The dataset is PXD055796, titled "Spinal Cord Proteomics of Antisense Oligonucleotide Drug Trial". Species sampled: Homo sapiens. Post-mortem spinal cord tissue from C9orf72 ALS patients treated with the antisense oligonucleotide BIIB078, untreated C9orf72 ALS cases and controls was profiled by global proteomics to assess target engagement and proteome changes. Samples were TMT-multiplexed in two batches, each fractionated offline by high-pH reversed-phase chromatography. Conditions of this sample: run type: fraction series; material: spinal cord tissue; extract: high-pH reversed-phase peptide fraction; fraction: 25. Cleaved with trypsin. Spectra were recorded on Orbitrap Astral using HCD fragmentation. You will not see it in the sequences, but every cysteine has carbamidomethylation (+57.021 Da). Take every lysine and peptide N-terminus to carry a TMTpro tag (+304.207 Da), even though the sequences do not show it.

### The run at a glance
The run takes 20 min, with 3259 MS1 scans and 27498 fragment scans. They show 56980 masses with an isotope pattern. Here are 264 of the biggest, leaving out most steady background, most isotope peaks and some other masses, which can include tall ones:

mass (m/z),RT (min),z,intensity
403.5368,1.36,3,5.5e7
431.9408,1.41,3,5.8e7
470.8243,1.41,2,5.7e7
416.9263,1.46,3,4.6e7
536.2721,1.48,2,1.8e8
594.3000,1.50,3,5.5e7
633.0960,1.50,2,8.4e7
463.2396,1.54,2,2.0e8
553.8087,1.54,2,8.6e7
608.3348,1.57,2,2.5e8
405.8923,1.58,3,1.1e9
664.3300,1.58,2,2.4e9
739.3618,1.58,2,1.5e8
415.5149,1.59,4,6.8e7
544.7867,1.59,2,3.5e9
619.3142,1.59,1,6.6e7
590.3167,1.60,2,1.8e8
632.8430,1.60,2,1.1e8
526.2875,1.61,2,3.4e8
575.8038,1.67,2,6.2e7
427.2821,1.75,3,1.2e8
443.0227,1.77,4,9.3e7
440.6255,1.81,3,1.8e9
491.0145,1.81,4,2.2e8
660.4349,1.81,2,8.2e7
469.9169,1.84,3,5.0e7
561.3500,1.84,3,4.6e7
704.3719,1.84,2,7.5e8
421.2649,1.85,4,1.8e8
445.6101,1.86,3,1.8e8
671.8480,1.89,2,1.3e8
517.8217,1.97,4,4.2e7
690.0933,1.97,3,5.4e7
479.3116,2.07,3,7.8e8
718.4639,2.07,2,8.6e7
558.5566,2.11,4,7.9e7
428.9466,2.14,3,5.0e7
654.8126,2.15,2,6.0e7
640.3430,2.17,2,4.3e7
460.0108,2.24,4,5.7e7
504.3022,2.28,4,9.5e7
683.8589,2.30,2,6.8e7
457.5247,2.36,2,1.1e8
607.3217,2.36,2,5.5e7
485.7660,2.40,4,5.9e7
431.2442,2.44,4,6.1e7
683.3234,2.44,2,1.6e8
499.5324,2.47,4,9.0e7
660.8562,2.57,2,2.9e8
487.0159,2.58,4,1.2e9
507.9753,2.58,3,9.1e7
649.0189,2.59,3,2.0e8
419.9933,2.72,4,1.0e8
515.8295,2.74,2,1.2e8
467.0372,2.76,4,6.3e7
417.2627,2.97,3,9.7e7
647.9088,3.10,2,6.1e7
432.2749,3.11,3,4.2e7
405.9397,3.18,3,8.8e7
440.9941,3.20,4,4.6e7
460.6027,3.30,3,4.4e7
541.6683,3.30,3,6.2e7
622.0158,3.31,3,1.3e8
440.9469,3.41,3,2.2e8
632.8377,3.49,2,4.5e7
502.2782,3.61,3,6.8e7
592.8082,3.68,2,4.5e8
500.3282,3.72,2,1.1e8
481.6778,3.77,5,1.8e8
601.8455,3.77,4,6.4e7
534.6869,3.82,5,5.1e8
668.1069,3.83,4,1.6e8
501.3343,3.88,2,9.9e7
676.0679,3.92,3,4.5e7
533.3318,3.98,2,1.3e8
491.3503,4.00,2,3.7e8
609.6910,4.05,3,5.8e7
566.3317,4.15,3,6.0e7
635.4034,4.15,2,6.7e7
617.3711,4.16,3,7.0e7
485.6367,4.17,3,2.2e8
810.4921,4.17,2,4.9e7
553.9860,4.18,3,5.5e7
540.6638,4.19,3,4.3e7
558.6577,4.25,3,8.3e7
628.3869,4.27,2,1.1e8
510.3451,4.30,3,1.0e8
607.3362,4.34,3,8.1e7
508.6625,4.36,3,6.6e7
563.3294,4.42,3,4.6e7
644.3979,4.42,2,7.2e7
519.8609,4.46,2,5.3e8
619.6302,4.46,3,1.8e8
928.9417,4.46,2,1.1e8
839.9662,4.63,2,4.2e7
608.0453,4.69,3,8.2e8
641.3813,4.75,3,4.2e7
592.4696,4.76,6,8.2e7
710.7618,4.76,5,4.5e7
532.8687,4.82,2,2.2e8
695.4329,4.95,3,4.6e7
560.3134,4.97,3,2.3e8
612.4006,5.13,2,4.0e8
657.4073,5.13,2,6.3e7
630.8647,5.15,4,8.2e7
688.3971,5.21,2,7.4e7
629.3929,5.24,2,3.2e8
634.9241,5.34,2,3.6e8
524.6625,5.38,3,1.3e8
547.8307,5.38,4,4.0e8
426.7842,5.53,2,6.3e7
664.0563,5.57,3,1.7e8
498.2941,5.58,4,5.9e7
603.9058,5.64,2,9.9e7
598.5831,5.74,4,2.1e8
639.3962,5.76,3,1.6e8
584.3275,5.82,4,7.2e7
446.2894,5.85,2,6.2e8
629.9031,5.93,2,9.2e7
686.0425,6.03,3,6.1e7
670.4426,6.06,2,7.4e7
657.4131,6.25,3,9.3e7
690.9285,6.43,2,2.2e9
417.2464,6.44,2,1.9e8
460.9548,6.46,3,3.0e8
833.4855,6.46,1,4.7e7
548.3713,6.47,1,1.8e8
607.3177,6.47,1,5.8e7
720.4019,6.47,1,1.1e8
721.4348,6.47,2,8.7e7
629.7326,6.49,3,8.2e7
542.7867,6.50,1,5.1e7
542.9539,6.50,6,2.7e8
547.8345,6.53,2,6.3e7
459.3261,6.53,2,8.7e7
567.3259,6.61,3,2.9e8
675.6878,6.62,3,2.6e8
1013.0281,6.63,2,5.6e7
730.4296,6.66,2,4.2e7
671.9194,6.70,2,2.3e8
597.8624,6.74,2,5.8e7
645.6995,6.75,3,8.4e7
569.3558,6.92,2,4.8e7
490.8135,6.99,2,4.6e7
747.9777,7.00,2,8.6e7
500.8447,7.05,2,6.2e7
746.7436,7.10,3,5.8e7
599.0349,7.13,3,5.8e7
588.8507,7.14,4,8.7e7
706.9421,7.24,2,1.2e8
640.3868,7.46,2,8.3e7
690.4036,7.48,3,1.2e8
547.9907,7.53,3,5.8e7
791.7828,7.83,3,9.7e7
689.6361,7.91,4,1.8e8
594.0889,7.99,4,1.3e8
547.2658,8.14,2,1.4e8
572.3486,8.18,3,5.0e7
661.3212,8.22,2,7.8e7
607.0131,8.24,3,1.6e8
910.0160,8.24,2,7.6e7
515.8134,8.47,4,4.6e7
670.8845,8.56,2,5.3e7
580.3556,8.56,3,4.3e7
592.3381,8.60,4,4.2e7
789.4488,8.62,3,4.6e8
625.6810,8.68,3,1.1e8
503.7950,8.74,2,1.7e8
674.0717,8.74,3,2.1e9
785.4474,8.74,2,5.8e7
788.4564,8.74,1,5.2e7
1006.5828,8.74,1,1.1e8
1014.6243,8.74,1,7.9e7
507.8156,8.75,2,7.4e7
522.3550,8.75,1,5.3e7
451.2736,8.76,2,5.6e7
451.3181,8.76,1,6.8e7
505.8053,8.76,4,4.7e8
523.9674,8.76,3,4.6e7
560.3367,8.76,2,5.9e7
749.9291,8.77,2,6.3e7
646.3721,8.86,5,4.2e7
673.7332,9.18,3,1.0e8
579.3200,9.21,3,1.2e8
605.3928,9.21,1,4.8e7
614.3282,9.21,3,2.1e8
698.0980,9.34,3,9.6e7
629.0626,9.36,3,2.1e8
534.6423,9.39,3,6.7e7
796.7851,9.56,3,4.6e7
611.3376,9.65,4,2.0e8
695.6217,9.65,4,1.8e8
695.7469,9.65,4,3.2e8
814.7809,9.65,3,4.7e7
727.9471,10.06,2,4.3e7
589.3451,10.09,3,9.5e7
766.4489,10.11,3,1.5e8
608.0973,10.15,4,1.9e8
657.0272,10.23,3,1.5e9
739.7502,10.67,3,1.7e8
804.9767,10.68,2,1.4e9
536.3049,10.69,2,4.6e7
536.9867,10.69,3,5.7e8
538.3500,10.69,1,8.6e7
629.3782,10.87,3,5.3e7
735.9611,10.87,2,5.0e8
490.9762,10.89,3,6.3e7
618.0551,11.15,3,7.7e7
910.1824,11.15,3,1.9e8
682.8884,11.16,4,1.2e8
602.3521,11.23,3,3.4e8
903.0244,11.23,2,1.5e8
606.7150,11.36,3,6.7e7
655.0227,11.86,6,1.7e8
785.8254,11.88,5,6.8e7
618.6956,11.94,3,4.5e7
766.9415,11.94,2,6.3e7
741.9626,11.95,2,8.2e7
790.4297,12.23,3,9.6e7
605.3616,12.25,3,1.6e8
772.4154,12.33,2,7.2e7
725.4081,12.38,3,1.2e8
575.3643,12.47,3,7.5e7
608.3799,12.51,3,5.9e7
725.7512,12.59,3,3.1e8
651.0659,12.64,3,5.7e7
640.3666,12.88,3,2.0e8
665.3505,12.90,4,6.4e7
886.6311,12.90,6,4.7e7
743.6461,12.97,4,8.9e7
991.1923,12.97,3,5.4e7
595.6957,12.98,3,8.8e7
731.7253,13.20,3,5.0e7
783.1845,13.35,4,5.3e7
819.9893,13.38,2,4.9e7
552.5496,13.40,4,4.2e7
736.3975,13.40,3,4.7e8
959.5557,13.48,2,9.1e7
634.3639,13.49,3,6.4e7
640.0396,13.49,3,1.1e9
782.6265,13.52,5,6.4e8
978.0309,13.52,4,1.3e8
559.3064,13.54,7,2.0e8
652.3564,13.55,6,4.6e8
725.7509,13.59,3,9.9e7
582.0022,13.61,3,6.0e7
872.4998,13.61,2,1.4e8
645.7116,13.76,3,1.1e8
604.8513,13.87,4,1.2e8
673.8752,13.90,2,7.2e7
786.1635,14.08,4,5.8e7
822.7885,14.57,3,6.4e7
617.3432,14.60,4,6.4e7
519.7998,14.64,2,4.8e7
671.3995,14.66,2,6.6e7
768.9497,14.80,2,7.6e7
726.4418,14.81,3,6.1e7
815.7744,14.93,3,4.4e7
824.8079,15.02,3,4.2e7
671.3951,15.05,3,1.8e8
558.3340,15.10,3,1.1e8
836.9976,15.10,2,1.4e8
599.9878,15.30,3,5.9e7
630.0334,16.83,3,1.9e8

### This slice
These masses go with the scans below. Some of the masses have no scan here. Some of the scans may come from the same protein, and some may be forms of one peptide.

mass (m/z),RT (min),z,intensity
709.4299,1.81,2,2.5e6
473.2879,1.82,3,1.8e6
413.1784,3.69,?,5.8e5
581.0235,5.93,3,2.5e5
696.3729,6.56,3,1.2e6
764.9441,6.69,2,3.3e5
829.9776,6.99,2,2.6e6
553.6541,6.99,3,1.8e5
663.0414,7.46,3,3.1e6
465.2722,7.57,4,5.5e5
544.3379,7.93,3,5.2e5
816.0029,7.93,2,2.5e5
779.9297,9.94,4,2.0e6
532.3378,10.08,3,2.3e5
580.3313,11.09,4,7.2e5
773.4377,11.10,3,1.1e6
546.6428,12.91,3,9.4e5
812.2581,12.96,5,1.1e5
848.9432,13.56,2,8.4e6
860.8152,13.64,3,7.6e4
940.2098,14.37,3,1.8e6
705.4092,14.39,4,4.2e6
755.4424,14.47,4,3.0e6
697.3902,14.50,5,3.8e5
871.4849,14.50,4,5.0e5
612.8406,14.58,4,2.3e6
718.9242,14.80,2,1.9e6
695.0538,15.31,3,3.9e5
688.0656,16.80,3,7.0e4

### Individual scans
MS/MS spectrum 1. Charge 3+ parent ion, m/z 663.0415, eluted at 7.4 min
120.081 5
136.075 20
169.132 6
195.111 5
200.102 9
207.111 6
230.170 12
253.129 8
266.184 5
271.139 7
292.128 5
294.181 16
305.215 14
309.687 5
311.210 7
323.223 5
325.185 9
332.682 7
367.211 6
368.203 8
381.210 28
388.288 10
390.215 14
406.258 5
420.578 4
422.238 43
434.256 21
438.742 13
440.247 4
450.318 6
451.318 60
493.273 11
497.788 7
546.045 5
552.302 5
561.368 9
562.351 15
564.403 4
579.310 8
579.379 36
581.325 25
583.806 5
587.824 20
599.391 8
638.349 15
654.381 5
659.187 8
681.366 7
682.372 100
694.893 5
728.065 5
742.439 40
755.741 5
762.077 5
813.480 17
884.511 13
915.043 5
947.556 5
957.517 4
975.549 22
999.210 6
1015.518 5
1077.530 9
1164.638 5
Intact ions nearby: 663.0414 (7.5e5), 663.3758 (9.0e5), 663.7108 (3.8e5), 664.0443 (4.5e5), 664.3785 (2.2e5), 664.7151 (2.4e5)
Peak assignments: 451.318 y1, 579.379 y2, 742.439 y3, 813.480 y4, 884.511 y5, 434.256 b1, 581.325 b2, 682.372 b3, 975.549 b6, 561.368 y2-H2O, 562.351 y2-NH3, 694.893 y10-H2O 2+, 406.258 a1, 654.381 a3, 947.556 a6, 195.111 internal-PP, 200.102 internal-QA, 271.139 internal-QAA, 292.128 internal-YQ, 294.181 internal-PPV, 325.185 internal-PVQ, 422.238 internal-PPVQ, 493.273 internal-PPVQA, 120.081 imm F, 136.075 imm Y, 305.215 cleaved tag
Candidate peptides:
#1 EFTPPVQAAYQK (99%)

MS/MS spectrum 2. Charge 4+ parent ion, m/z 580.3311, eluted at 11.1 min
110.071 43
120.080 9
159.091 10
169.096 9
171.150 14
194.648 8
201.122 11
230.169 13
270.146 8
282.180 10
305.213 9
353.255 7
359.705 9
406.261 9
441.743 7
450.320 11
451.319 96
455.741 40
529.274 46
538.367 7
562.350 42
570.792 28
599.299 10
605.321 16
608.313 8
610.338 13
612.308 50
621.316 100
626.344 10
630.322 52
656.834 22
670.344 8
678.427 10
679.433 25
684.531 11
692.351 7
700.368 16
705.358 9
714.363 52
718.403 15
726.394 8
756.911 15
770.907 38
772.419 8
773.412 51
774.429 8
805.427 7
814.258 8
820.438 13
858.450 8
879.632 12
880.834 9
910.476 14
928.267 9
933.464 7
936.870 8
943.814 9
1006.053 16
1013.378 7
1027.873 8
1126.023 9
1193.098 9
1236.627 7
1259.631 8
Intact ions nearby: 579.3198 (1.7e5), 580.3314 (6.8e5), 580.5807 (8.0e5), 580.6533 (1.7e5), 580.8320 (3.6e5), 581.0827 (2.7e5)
Peak assignments: 451.319 y1, 679.433 y3, 406.261 b1, 626.344 b3, 773.412 b4, 910.476 b5, 455.741 b5 2+, 529.274 b6 2+, 1259.631 b8, 630.322 b8 2+, 714.363 b10 2+, 770.907 b11 2+, 820.438 b12 2+, 562.350 y2-H2O, 570.792 b7-H2O 2+, 621.316 b8-H2O 2+, 705.358 b10-H2O 2+, 169.096 internal-PA, 270.146 internal-TPA, 282.180 internal-PAL, 110.071 imm H, 120.080 imm F, 305.213 cleaved tag
Candidate peptides:
#1 TYGFHFTTPALVVEK (99%)

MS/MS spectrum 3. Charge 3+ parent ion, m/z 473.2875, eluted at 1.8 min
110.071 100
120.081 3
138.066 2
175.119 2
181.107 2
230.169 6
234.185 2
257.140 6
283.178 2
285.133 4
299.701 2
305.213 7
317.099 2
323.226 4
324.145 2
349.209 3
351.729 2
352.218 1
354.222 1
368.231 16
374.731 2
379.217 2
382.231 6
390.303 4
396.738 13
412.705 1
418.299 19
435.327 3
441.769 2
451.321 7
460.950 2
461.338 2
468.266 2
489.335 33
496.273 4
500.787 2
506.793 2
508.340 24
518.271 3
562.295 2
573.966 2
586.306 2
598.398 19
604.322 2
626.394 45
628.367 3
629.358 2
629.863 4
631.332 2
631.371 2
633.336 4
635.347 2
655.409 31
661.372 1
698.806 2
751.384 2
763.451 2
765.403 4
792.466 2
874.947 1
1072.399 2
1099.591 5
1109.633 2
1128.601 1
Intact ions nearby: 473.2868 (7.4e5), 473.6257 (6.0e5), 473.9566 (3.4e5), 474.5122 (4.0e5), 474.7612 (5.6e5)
Peak assignments: 451.321 y1, 508.340 y2, 655.409 y3, 792.466 y4, 396.738 y4 2+, 500.787 y6 2+, 418.299 b1, 489.335 b2, 626.394 b3, 763.451 b4, 382.231 b4 2+, 390.303 a1, 461.338 a2, 598.398 a3, 257.140 internal-HF-CO, 285.133 internal-HF, 110.071 imm H, 120.081 imm F, 305.213 cleaved tag
Candidate peptides:
#1 LAHHFGK (98%)

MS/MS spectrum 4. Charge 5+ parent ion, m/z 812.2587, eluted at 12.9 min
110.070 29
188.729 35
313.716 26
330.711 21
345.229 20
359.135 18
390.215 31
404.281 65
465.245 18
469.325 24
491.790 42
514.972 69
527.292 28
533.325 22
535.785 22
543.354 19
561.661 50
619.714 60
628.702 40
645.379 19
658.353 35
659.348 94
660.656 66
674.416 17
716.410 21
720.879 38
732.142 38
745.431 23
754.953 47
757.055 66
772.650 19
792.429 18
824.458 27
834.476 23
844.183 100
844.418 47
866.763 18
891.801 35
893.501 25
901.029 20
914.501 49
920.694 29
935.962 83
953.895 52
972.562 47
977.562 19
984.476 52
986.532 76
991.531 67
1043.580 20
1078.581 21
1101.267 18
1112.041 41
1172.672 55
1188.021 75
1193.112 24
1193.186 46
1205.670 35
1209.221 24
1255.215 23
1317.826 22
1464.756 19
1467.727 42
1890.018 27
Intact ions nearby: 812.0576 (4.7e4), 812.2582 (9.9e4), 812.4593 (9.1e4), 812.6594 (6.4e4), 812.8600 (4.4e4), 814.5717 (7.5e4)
Peak assignments: no ion series assigned
Candidate peptides: no reliable match

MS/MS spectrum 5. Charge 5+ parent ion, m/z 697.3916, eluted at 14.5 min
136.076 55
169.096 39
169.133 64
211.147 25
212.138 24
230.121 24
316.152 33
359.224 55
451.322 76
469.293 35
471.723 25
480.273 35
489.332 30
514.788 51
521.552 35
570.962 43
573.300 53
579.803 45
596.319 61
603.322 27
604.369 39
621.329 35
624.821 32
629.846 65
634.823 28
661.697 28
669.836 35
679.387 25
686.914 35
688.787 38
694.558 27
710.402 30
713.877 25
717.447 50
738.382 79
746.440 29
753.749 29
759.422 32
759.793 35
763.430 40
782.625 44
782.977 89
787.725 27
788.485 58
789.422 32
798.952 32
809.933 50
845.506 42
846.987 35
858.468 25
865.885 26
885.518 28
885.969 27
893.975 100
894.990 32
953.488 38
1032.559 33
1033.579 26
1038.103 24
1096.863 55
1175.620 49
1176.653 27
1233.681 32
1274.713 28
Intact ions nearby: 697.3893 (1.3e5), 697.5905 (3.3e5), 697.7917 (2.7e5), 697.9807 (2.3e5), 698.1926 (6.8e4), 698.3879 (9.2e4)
Peak assignments: 451.322 y1, 573.300 y9 2+, 629.846 y10 2+, 679.387 y11 2+, 809.933 y13 2+, 893.975 y15 2+, 596.319 y15 3+, 661.697 y17 3+, 489.332 b2, 604.369 b3, 717.447 b4, 788.485 b5, 845.506 b6, 1175.620 b9, 1274.713 b10, 621.329 y10-NH3 2+, 316.152 internal-SEV
Candidate peptides:
#1 IADLAGNSEVILPVPAFNVINGGSHAGNK (99%)

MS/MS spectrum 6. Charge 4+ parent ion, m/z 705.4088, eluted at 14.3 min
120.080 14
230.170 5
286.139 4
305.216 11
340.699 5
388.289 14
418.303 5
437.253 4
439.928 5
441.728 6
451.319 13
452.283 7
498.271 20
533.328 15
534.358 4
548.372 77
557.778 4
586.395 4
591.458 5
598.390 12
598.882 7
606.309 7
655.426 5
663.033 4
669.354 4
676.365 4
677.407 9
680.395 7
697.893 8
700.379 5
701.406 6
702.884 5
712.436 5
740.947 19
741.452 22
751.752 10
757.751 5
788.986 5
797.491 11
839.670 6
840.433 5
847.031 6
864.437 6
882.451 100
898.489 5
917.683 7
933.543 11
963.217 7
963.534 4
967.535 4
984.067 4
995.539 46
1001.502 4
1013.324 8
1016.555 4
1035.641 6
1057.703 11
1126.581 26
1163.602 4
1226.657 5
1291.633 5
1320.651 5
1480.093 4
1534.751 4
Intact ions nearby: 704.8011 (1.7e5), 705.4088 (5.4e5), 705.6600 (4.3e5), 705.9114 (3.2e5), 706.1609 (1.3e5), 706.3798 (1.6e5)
Peak assignments: 451.319 y1, 548.372 y2, 598.390 y5 2+, 712.436 y7 2+, 740.947 y8 2+, 797.491 y9 2+, 847.031 y10 2+, 418.303 b1, 533.328 b2, 680.395 b3, 882.451 b5, 995.539 b6, 1126.581 b7, 788.986 y9-NH3 2+, 864.437 b5-H2O, 286.139 internal-LGD, 534.358 internal-TK, 120.080 imm F, 305.216 cleaved tag, 741.452 y8 2+ 13C
Candidate peptides:
#1 IDFSDIMVLGDINTKPK (99%)

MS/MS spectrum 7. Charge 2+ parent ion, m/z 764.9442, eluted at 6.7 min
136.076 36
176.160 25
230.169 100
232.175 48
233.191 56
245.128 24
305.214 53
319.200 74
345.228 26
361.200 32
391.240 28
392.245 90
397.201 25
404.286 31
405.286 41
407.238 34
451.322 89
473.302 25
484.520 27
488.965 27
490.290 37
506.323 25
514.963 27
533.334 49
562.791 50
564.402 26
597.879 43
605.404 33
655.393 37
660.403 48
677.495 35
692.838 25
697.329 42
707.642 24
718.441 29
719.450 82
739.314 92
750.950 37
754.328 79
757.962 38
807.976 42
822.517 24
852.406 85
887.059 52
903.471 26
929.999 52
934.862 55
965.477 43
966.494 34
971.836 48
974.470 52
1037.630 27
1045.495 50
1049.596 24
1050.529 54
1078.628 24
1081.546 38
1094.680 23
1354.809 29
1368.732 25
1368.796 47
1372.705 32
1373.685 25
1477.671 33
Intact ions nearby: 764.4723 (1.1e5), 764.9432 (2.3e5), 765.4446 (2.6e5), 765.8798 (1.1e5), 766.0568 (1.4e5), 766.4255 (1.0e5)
Peak assignments: 451.322 y1, 564.402 y2, 677.495 y3, 739.314 b3, 852.406 b4, 965.477 b5, 305.214 cleaved tag
Candidate peptides:
#1 CNCLLLK (35%)
#2 something else (65%)

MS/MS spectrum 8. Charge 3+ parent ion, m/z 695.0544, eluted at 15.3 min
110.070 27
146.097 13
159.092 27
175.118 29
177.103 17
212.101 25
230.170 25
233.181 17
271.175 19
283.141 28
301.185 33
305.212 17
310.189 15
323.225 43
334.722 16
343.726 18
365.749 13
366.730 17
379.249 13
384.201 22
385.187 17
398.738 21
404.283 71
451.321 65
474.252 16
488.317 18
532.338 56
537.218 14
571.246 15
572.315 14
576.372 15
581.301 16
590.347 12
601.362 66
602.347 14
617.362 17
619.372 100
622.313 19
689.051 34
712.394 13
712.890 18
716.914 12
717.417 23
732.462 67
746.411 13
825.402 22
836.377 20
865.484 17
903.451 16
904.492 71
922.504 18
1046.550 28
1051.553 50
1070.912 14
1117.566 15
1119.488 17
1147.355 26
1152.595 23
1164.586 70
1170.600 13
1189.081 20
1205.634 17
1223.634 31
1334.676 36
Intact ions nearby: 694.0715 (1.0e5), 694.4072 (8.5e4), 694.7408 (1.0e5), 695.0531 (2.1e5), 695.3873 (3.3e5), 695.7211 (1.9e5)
Peak assignments: no ion series assigned
Candidate peptides: unassigned

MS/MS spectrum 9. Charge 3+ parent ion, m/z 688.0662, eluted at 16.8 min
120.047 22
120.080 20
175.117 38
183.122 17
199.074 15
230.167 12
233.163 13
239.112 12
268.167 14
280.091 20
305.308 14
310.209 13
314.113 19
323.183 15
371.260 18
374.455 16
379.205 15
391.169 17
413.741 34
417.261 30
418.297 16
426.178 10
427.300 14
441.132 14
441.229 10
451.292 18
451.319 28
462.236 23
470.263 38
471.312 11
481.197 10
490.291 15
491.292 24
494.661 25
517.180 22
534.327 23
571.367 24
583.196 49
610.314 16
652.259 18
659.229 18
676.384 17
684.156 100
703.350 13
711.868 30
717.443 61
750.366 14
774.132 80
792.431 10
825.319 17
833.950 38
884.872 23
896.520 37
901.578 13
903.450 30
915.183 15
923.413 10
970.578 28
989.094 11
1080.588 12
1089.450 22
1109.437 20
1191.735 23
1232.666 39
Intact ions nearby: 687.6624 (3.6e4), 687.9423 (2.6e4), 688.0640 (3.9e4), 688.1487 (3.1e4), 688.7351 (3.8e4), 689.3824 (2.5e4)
Peak assignments: 175.117 y1, 792.431 y6, 1232.666 y10, 717.443 b4, 901.578 b6, 903.450 y7-NH3, 120.080 imm F
Candidate peptides:
#1 GELLLALQQVFLEER (30%)
#2 something else (70%)

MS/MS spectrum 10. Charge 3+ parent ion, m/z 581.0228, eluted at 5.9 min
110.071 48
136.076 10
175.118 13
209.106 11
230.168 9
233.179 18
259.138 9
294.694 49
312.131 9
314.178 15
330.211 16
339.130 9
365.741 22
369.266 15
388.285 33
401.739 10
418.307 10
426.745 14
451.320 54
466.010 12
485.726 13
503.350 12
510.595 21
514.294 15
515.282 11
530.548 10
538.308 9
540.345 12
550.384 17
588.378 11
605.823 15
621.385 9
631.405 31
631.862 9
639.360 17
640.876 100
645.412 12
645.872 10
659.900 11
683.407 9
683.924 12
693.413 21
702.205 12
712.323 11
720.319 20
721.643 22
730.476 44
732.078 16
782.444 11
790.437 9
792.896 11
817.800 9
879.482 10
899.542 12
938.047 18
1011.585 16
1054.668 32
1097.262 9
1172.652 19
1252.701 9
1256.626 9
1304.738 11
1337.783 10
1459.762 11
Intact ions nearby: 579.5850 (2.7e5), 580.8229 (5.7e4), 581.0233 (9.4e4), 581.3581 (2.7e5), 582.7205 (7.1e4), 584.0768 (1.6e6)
Peak assignments: 451.320 y1, 588.378 y2, 294.694 y2 2+, 330.211 y3 2+, 1011.585 y7, 1337.783 y11, 503.350 b2, 631.405 b4, 730.476 b5, 645.872 b11 2+, 110.071 imm H
Candidate peptides:
#1 VVAGVAN[Ammonia-loss]ALAHK (60%)
#2 something else (40%)

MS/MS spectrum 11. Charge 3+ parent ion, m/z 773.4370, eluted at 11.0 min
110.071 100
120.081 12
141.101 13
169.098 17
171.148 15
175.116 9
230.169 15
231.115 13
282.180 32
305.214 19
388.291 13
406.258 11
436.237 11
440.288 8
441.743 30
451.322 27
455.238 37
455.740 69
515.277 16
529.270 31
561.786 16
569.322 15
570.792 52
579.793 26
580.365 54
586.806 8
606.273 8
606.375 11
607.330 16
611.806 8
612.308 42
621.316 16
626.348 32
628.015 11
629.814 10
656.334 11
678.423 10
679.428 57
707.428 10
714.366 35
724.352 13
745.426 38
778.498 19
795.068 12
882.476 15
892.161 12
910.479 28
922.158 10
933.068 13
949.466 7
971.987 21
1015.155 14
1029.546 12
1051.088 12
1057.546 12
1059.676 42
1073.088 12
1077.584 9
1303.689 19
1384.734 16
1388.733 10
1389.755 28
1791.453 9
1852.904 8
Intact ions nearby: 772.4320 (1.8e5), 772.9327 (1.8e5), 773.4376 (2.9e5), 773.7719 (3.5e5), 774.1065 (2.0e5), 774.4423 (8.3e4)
The same neutral mass as scan 2, in a different charge state and at about the same time. Recurring here: that scan's b1, b3, b5, b5 2+, b6 2+, b10 2+, y1 and y3.
Peak assignments: 451.322 y1, 580.365 y2, 679.428 y3, 778.498 y4, 1059.676 y7, 406.258 b1, 569.322 b2, 626.348 b3, 910.479 b5, 455.740 b5 2+, 1057.546 b6, 529.270 b6 2+, 579.793 b7 2+, 714.366 b10 2+, 570.792 b7-H2O 2+, 621.316 b8-H2O 2+, 882.476 a5, 1029.546 a6, 141.101 internal-PA-CO, 169.098 internal-PA, 282.180 internal-PAL, 110.071 imm H, 120.081 imm F, 305.214 cleaved tag
Candidate peptides:
#1 TYGFHFTTPALVVEK (99%)

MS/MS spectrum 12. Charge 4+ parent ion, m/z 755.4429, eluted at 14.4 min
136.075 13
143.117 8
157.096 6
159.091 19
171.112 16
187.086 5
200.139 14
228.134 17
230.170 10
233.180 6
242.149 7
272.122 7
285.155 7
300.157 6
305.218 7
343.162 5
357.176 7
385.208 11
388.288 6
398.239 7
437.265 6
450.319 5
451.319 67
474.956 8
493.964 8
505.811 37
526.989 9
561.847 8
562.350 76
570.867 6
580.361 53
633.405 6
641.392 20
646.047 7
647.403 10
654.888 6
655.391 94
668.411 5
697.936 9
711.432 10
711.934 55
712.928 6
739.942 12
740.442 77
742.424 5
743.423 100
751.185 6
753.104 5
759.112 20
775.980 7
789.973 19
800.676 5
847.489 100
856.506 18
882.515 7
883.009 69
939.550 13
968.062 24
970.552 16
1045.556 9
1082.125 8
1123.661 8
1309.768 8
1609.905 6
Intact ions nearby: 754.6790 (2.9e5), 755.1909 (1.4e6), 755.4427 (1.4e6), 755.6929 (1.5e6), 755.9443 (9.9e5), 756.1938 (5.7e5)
Peak assignments: 451.319 y1, 580.361 y2, 743.423 y3, 856.506 y4, 970.552 y5, 505.811 b4 2+, 562.350 b5 2+, 1309.768 b6, 655.391 b6 2+, 711.934 b7 2+, 740.442 b8 2+, 789.973 b9 2+, 847.489 b10 2+, 883.009 b11 2+, 939.550 b12 2+, 968.062 b13 2+, 143.117 internal-LG-CO, 157.096 internal-GV, 171.112 internal-LG, 200.139 internal-LN-CO, 228.134 internal-LN, 242.149 internal-ALG, 272.122 internal-GVD, 285.155 internal-GLN, 300.157 internal-DAL, 343.162 internal-GVDA, 357.176 internal-DALG, 385.208 internal-LGVD, 398.239 internal-LGLN, 136.075 imm Y, 159.091 imm W
Candidate peptides:
#1 KGTDLWLGVDALGLNIYEK picked at isotope +1 (99%)

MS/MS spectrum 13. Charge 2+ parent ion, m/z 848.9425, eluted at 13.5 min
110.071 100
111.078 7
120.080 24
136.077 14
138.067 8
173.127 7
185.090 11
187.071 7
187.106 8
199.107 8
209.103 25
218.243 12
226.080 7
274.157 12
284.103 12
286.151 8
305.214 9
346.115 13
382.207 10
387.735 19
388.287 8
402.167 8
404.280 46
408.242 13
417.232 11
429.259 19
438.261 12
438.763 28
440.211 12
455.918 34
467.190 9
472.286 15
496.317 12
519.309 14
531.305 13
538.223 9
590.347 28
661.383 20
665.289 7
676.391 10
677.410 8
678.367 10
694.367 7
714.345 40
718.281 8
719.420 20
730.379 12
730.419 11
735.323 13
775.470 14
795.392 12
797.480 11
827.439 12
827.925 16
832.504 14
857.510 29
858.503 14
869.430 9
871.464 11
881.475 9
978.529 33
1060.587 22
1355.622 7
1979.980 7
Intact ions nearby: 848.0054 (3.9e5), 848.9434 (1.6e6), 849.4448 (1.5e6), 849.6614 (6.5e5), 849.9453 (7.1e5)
Peak assignments: no ion series assigned
Candidate peptides: not identified

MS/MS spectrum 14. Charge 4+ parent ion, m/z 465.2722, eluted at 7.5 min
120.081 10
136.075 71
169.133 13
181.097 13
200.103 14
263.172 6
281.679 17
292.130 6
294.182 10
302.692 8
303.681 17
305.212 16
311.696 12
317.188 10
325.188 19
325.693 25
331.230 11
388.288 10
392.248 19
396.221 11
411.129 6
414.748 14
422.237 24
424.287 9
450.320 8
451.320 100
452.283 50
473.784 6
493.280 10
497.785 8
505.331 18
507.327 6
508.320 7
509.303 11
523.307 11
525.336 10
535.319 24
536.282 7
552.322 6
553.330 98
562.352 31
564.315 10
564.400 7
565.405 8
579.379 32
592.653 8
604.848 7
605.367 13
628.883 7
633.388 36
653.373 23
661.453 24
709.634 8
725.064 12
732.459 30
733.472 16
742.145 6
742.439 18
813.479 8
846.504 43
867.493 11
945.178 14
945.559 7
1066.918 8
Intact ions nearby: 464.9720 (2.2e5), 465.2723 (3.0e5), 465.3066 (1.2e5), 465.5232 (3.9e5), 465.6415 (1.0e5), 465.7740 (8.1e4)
Compared with scan 1, this peptide measures about 129.04 Da lighter. The peaks in common include that scan's y1, y2, y3 and y4. Moved by the same mass: that scan's b2 to 452.283 (b1 here), b3 to 553.330 (b2 here), b6 to 846.504 (b5 here).
Peak assignments: 451.320 y1, 579.379 y2, 742.439 y3, 813.479 y4, 604.848 y8 2+, 653.373 y9 2+, 452.283 b1, 553.330 b2, 846.504 b5, 562.352 y2-NH3, 281.679 y2-NH3 2+, 867.493 y5-NH3, 535.319 b2-H2O, 424.287 a1, 525.336 a2, 200.103 internal-QA, 292.130 internal-YQ, 294.182 internal-PPV, 325.188 internal-PVQ, 396.221 internal-PVQA, 422.237 internal-PPVQ, 493.280 internal-PPVQA, 564.315 internal-PPVQAA, 120.081 imm F, 136.075 imm Y, 305.212 cleaved tag
Candidate peptides:
#1 FTPPVQAAYQK (99%)

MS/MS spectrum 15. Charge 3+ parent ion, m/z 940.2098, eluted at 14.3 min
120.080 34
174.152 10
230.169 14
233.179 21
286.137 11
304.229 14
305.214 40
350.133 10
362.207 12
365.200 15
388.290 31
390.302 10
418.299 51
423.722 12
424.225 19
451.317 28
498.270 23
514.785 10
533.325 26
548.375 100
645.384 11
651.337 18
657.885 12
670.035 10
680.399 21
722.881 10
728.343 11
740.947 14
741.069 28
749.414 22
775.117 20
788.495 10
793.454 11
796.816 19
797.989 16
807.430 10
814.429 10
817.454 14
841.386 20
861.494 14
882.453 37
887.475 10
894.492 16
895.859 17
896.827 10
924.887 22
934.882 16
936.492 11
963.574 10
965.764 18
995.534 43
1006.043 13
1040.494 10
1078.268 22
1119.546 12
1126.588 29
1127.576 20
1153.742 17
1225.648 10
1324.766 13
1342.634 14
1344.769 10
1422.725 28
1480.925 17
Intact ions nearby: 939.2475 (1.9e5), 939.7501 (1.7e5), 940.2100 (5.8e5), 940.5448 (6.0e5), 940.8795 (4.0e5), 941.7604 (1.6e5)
The same neutral mass as scan 6, at another charge and at about the same time. Recurring here: scan 6's b2, b3, b5, b6, b7, y1, y2 and y8 2+.
Peak assignments: 451.317 y1, 548.375 y2, 1480.925 y8, 740.947 y8 2+, 418.299 b1, 533.325 b2, 680.399 b3, 882.453 b5, 995.534 b6, 1126.588 b7, 1225.648 b8, 788.495 y9-H2O 2+, 749.414 b4-H2O, 390.302 a1, 350.133 internal-DFS, 120.080 imm F, 305.214 cleaved tag
Candidate peptides:
#1 IDFSDIMVLGDINTKPK (99%)

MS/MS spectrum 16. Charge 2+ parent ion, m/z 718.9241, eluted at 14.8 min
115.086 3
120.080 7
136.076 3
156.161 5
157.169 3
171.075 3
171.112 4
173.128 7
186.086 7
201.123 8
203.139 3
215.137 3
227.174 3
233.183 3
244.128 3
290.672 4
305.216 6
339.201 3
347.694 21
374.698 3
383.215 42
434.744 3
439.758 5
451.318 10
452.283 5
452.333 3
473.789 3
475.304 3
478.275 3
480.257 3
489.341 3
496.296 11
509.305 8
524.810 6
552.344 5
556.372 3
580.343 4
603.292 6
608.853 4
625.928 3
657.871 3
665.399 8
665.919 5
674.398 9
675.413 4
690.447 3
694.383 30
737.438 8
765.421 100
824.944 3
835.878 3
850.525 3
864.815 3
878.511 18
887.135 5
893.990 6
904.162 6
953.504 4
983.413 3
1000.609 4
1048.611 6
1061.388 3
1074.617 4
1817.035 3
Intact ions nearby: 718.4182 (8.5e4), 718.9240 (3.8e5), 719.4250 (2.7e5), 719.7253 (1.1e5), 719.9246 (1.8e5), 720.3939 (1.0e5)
Peak assignments: 203.139 y2, 452.283 b1, 509.305 b2, 580.343 b3, 694.383 b4, 765.421 b5, 878.511 b6, 1048.611 b8, 552.344 a3, 244.128 internal-GVS, 120.080 imm F, 305.216 cleaved tag
Candidate peptides:
#1 FGANAILGVSLA (99%)

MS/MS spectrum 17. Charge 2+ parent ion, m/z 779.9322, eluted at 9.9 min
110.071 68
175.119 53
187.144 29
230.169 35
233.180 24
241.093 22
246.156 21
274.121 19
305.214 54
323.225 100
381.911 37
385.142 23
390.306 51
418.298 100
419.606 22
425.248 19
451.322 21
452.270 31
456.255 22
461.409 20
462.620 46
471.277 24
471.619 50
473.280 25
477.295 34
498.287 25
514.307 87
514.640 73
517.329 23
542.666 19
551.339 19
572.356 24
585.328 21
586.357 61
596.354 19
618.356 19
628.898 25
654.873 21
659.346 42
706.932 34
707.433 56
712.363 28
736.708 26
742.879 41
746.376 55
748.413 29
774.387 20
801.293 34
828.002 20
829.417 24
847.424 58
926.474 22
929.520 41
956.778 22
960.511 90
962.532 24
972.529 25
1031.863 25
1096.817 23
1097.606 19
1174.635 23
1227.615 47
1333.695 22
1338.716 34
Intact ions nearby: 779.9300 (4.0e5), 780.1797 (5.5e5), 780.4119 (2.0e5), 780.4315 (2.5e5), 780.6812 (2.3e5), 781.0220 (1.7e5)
Peak assignments: no ion series assigned
Candidate peptides: unassigned

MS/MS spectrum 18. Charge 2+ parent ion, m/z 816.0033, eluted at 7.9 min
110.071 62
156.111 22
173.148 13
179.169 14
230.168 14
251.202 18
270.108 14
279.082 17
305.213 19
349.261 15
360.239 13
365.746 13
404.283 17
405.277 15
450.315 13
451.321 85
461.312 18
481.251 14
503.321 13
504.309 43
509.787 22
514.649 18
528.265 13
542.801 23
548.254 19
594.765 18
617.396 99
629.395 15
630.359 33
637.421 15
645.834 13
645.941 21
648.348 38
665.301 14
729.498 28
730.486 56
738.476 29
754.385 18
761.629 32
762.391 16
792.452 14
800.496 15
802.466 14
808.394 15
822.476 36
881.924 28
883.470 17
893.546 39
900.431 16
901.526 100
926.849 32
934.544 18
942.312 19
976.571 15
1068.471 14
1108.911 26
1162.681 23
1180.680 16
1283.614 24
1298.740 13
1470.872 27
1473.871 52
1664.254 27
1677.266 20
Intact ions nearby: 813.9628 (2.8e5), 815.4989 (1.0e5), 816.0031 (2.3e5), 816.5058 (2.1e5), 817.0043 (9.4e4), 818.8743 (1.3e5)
Peak assignments: 451.321 y1, 637.421 y3, 738.476 y4, 901.526 y5, 504.309 b3, 617.396 b4, 730.486 b5, 893.546 b6, 1180.680 b9, 976.571 b7-H2O, 1162.681 b9-H2O, 405.277 a2, 305.213 cleaved tag
Candidate peptides:
#1 GAALIYTSVK (99%)

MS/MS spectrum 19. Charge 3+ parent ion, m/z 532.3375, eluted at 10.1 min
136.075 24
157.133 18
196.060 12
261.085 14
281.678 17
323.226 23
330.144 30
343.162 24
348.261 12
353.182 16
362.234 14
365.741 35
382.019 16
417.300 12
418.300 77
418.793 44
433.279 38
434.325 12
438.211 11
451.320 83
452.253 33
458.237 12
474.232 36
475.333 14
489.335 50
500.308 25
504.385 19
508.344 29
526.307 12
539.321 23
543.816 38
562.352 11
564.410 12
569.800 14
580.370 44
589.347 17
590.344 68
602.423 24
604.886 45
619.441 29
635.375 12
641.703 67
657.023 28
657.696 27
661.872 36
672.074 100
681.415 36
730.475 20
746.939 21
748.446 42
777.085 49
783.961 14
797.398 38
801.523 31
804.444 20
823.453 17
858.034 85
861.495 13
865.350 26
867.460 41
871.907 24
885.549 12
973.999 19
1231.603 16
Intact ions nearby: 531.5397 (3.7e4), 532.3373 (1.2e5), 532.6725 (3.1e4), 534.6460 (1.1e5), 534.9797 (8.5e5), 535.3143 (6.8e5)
Peak assignments: 451.320 y1, 580.370 y2, 681.415 y3, 418.300 b1, 489.335 b2, 602.423 b3, 730.475 b4, 801.523 b5, 562.352 y2-H2O, 281.678 y2-H2O 2+
Candidate peptides:
#1 LALQALTEK (99%)

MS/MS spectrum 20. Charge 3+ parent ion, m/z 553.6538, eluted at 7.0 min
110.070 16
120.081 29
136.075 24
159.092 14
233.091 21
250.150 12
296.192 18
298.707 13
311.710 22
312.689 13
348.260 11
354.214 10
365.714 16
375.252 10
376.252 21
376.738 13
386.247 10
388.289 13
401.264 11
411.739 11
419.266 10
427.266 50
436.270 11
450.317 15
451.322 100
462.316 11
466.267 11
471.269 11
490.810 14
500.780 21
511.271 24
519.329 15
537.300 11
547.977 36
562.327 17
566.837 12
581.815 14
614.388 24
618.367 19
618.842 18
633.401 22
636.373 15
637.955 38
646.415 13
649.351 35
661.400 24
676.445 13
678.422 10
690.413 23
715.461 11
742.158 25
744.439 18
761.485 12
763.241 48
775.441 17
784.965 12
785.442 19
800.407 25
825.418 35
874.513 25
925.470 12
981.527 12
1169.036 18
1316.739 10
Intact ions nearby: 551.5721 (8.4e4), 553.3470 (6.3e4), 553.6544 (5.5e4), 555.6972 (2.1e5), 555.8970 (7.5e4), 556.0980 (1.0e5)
Peak assignments: 451.322 y1, 614.388 y2, 785.442 y4, 471.269 y6 2+, 376.252 b1, 562.327 b2, 661.400 b3, 775.441 b5, 874.513 b6, 981.527 y7-NH3, 348.260 a1, 633.401 a3, 547.977 precursor-NH3 3+, 136.075 imm Y, 159.092 imm W
Candidate peptides:
#1 AWVGGVGNYK (99%)

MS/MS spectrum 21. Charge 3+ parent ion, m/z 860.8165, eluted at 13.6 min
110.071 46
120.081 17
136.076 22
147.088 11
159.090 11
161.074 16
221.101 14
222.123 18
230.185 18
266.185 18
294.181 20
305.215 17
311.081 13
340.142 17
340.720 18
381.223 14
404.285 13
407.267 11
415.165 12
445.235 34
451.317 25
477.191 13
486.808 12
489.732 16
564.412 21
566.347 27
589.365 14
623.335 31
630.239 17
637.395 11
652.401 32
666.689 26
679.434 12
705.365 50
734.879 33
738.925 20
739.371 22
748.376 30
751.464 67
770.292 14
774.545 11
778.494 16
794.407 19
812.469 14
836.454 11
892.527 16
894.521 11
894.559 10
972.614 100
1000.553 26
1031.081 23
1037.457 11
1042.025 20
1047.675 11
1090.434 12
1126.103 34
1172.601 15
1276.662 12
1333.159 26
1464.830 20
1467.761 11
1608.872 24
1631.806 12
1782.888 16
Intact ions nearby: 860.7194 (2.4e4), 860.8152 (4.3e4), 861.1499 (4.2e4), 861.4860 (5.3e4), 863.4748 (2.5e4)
Peak assignments: 451.317 y1, 566.347 y2, 679.434 y3, 778.494 y4, 972.614 y6, 486.808 y6 2+, 652.401 b3, 751.464 b4, 623.335 b8 2+, 748.376 b10 2+, 1608.872 b11, 739.371 b10-H2O 2+, 294.181 internal-PPV, 407.267 internal-LPPV, 110.071 imm H, 120.081 imm F, 136.076 imm Y, 305.215 cleaved tag
Candidate peptides:
#1 FSLVPMEHYSLPPVIDK (99%)

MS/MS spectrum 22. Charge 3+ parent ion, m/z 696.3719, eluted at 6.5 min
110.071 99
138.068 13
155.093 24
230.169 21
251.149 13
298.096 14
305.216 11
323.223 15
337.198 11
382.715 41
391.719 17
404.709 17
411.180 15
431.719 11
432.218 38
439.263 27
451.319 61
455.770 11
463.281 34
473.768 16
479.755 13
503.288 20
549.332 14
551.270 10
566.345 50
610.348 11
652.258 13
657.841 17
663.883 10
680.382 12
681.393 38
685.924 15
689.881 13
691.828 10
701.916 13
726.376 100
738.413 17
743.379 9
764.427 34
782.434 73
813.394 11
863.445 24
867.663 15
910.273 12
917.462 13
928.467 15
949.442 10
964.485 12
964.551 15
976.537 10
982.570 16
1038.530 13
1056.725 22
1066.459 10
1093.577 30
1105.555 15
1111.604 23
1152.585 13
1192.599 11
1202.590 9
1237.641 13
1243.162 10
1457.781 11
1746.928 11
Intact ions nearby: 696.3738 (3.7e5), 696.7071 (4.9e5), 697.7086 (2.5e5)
Peak assignments: 451.319 y1, 566.345 y2, 726.376 y3, 863.445 y4, 432.218 y4 2+, 976.537 y5, 1105.555 y6, 1192.599 y7, 463.281 b2, 610.348 b3, 681.393 b4, 782.434 b5, 982.570 b7, 1111.604 b8, 479.755 y5-H2O 2+, 764.427 b5-H2O, 964.551 b7-H2O, 1093.577 b8-H2O, 251.149 internal-LH, 298.096 internal-HC, 411.180 internal-LHC, 110.071 imm H, 305.216 cleaved tag
Candidate peptides:
#1 GTFATLSELHCDK (99%)

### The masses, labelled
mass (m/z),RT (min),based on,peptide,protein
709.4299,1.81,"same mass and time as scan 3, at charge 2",LAHHFGK,HBB (or a close relative)
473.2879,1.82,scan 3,LAHHFGK,HBB (or a close relative)
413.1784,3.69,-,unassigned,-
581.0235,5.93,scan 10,VVAGVAN[Ammonia-loss]ALAHK (uncertain),"HBB (or a close relative), if the peptide is right"
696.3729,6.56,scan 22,GTFATLSELHCDK,HBB (or a close relative)
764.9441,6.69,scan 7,CNCLLLK (only a guess),"ENO1 (or a close relative), if the peptide is right"
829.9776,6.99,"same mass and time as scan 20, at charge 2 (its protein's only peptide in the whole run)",AWVGGVGNYK,BCAT2 (rests on one peptide)
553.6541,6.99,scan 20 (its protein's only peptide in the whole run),AWVGGVGNYK,BCAT2 (rests on one peptide)
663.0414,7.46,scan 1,EFTPPVQAAYQK,HBB (or a close relative)
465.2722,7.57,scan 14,FTPPVQAAYQK,HBB (or a close relative)
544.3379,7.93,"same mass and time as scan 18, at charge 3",GAALIYTSVK,DYNC1LI2 (or a close relative)
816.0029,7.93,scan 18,GAALIYTSVK,DYNC1LI2 (or a close relative)
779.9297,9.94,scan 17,unassigned,-
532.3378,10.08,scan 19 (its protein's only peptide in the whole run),LALQALTEK,CKAP4 (rests on one peptide)
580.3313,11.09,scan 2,TYGFHFTTPALVVEK,DYNC1LI2
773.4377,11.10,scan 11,TYGFHFTTPALVVEK,DYNC1LI2
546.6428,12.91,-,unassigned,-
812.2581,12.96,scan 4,unassigned,-
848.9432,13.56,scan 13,unassigned,-
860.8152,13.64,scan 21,FSLVPMEHYSLPPVIDK,VPS13C
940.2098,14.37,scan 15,IDFSDIMVLGDINTKPK,SLC12A2
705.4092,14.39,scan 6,IDFSDIMVLGDINTKPK,SLC12A2
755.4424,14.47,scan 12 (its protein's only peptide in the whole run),KGTDLWLGVDALGLNIYEK picked at isotope +1,EZR (rests on one peptide)
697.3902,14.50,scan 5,IADLAGNSEVILPVPAFNVINGGSHAGNK,ENO1
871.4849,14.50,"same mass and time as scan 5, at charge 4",IADLAGNSEVILPVPAFNVINGGSHAGNK,ENO1
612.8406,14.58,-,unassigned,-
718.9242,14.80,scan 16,FGANAILGVSLA,ENO1 (or a close relative)
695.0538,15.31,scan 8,unassigned,-
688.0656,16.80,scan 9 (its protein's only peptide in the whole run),GELLLALQQVFLEER (only a guess),"AKAP9, if the peptide is right (rests on one peptide)"

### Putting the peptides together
- Scans 1, 3, 14 and 22: 4 peptides of Hemoglobin subunit beta (HBB, P68871). These scans cover residues 84-96 and 115-133 of its 147 residues. Scan 10 may belong here too.
- Scans 2, 11 and 18: 2 peptides of Cytoplasmic dynein 1 light intermediate chain 2 (DYNC1LI2, O43237). These scans cover residues 266-275 and 291-305 of its 492 residues. 1 of the peptides could also come from a close relative.
- Scans 5 and 16: 2 peptides of Alpha-enolase (ENO1, P06733). These scans cover residues 106-117 and 134-162 of its 434 residues. 1 of the peptides could also come from a close relative. Scan 7 may belong here too.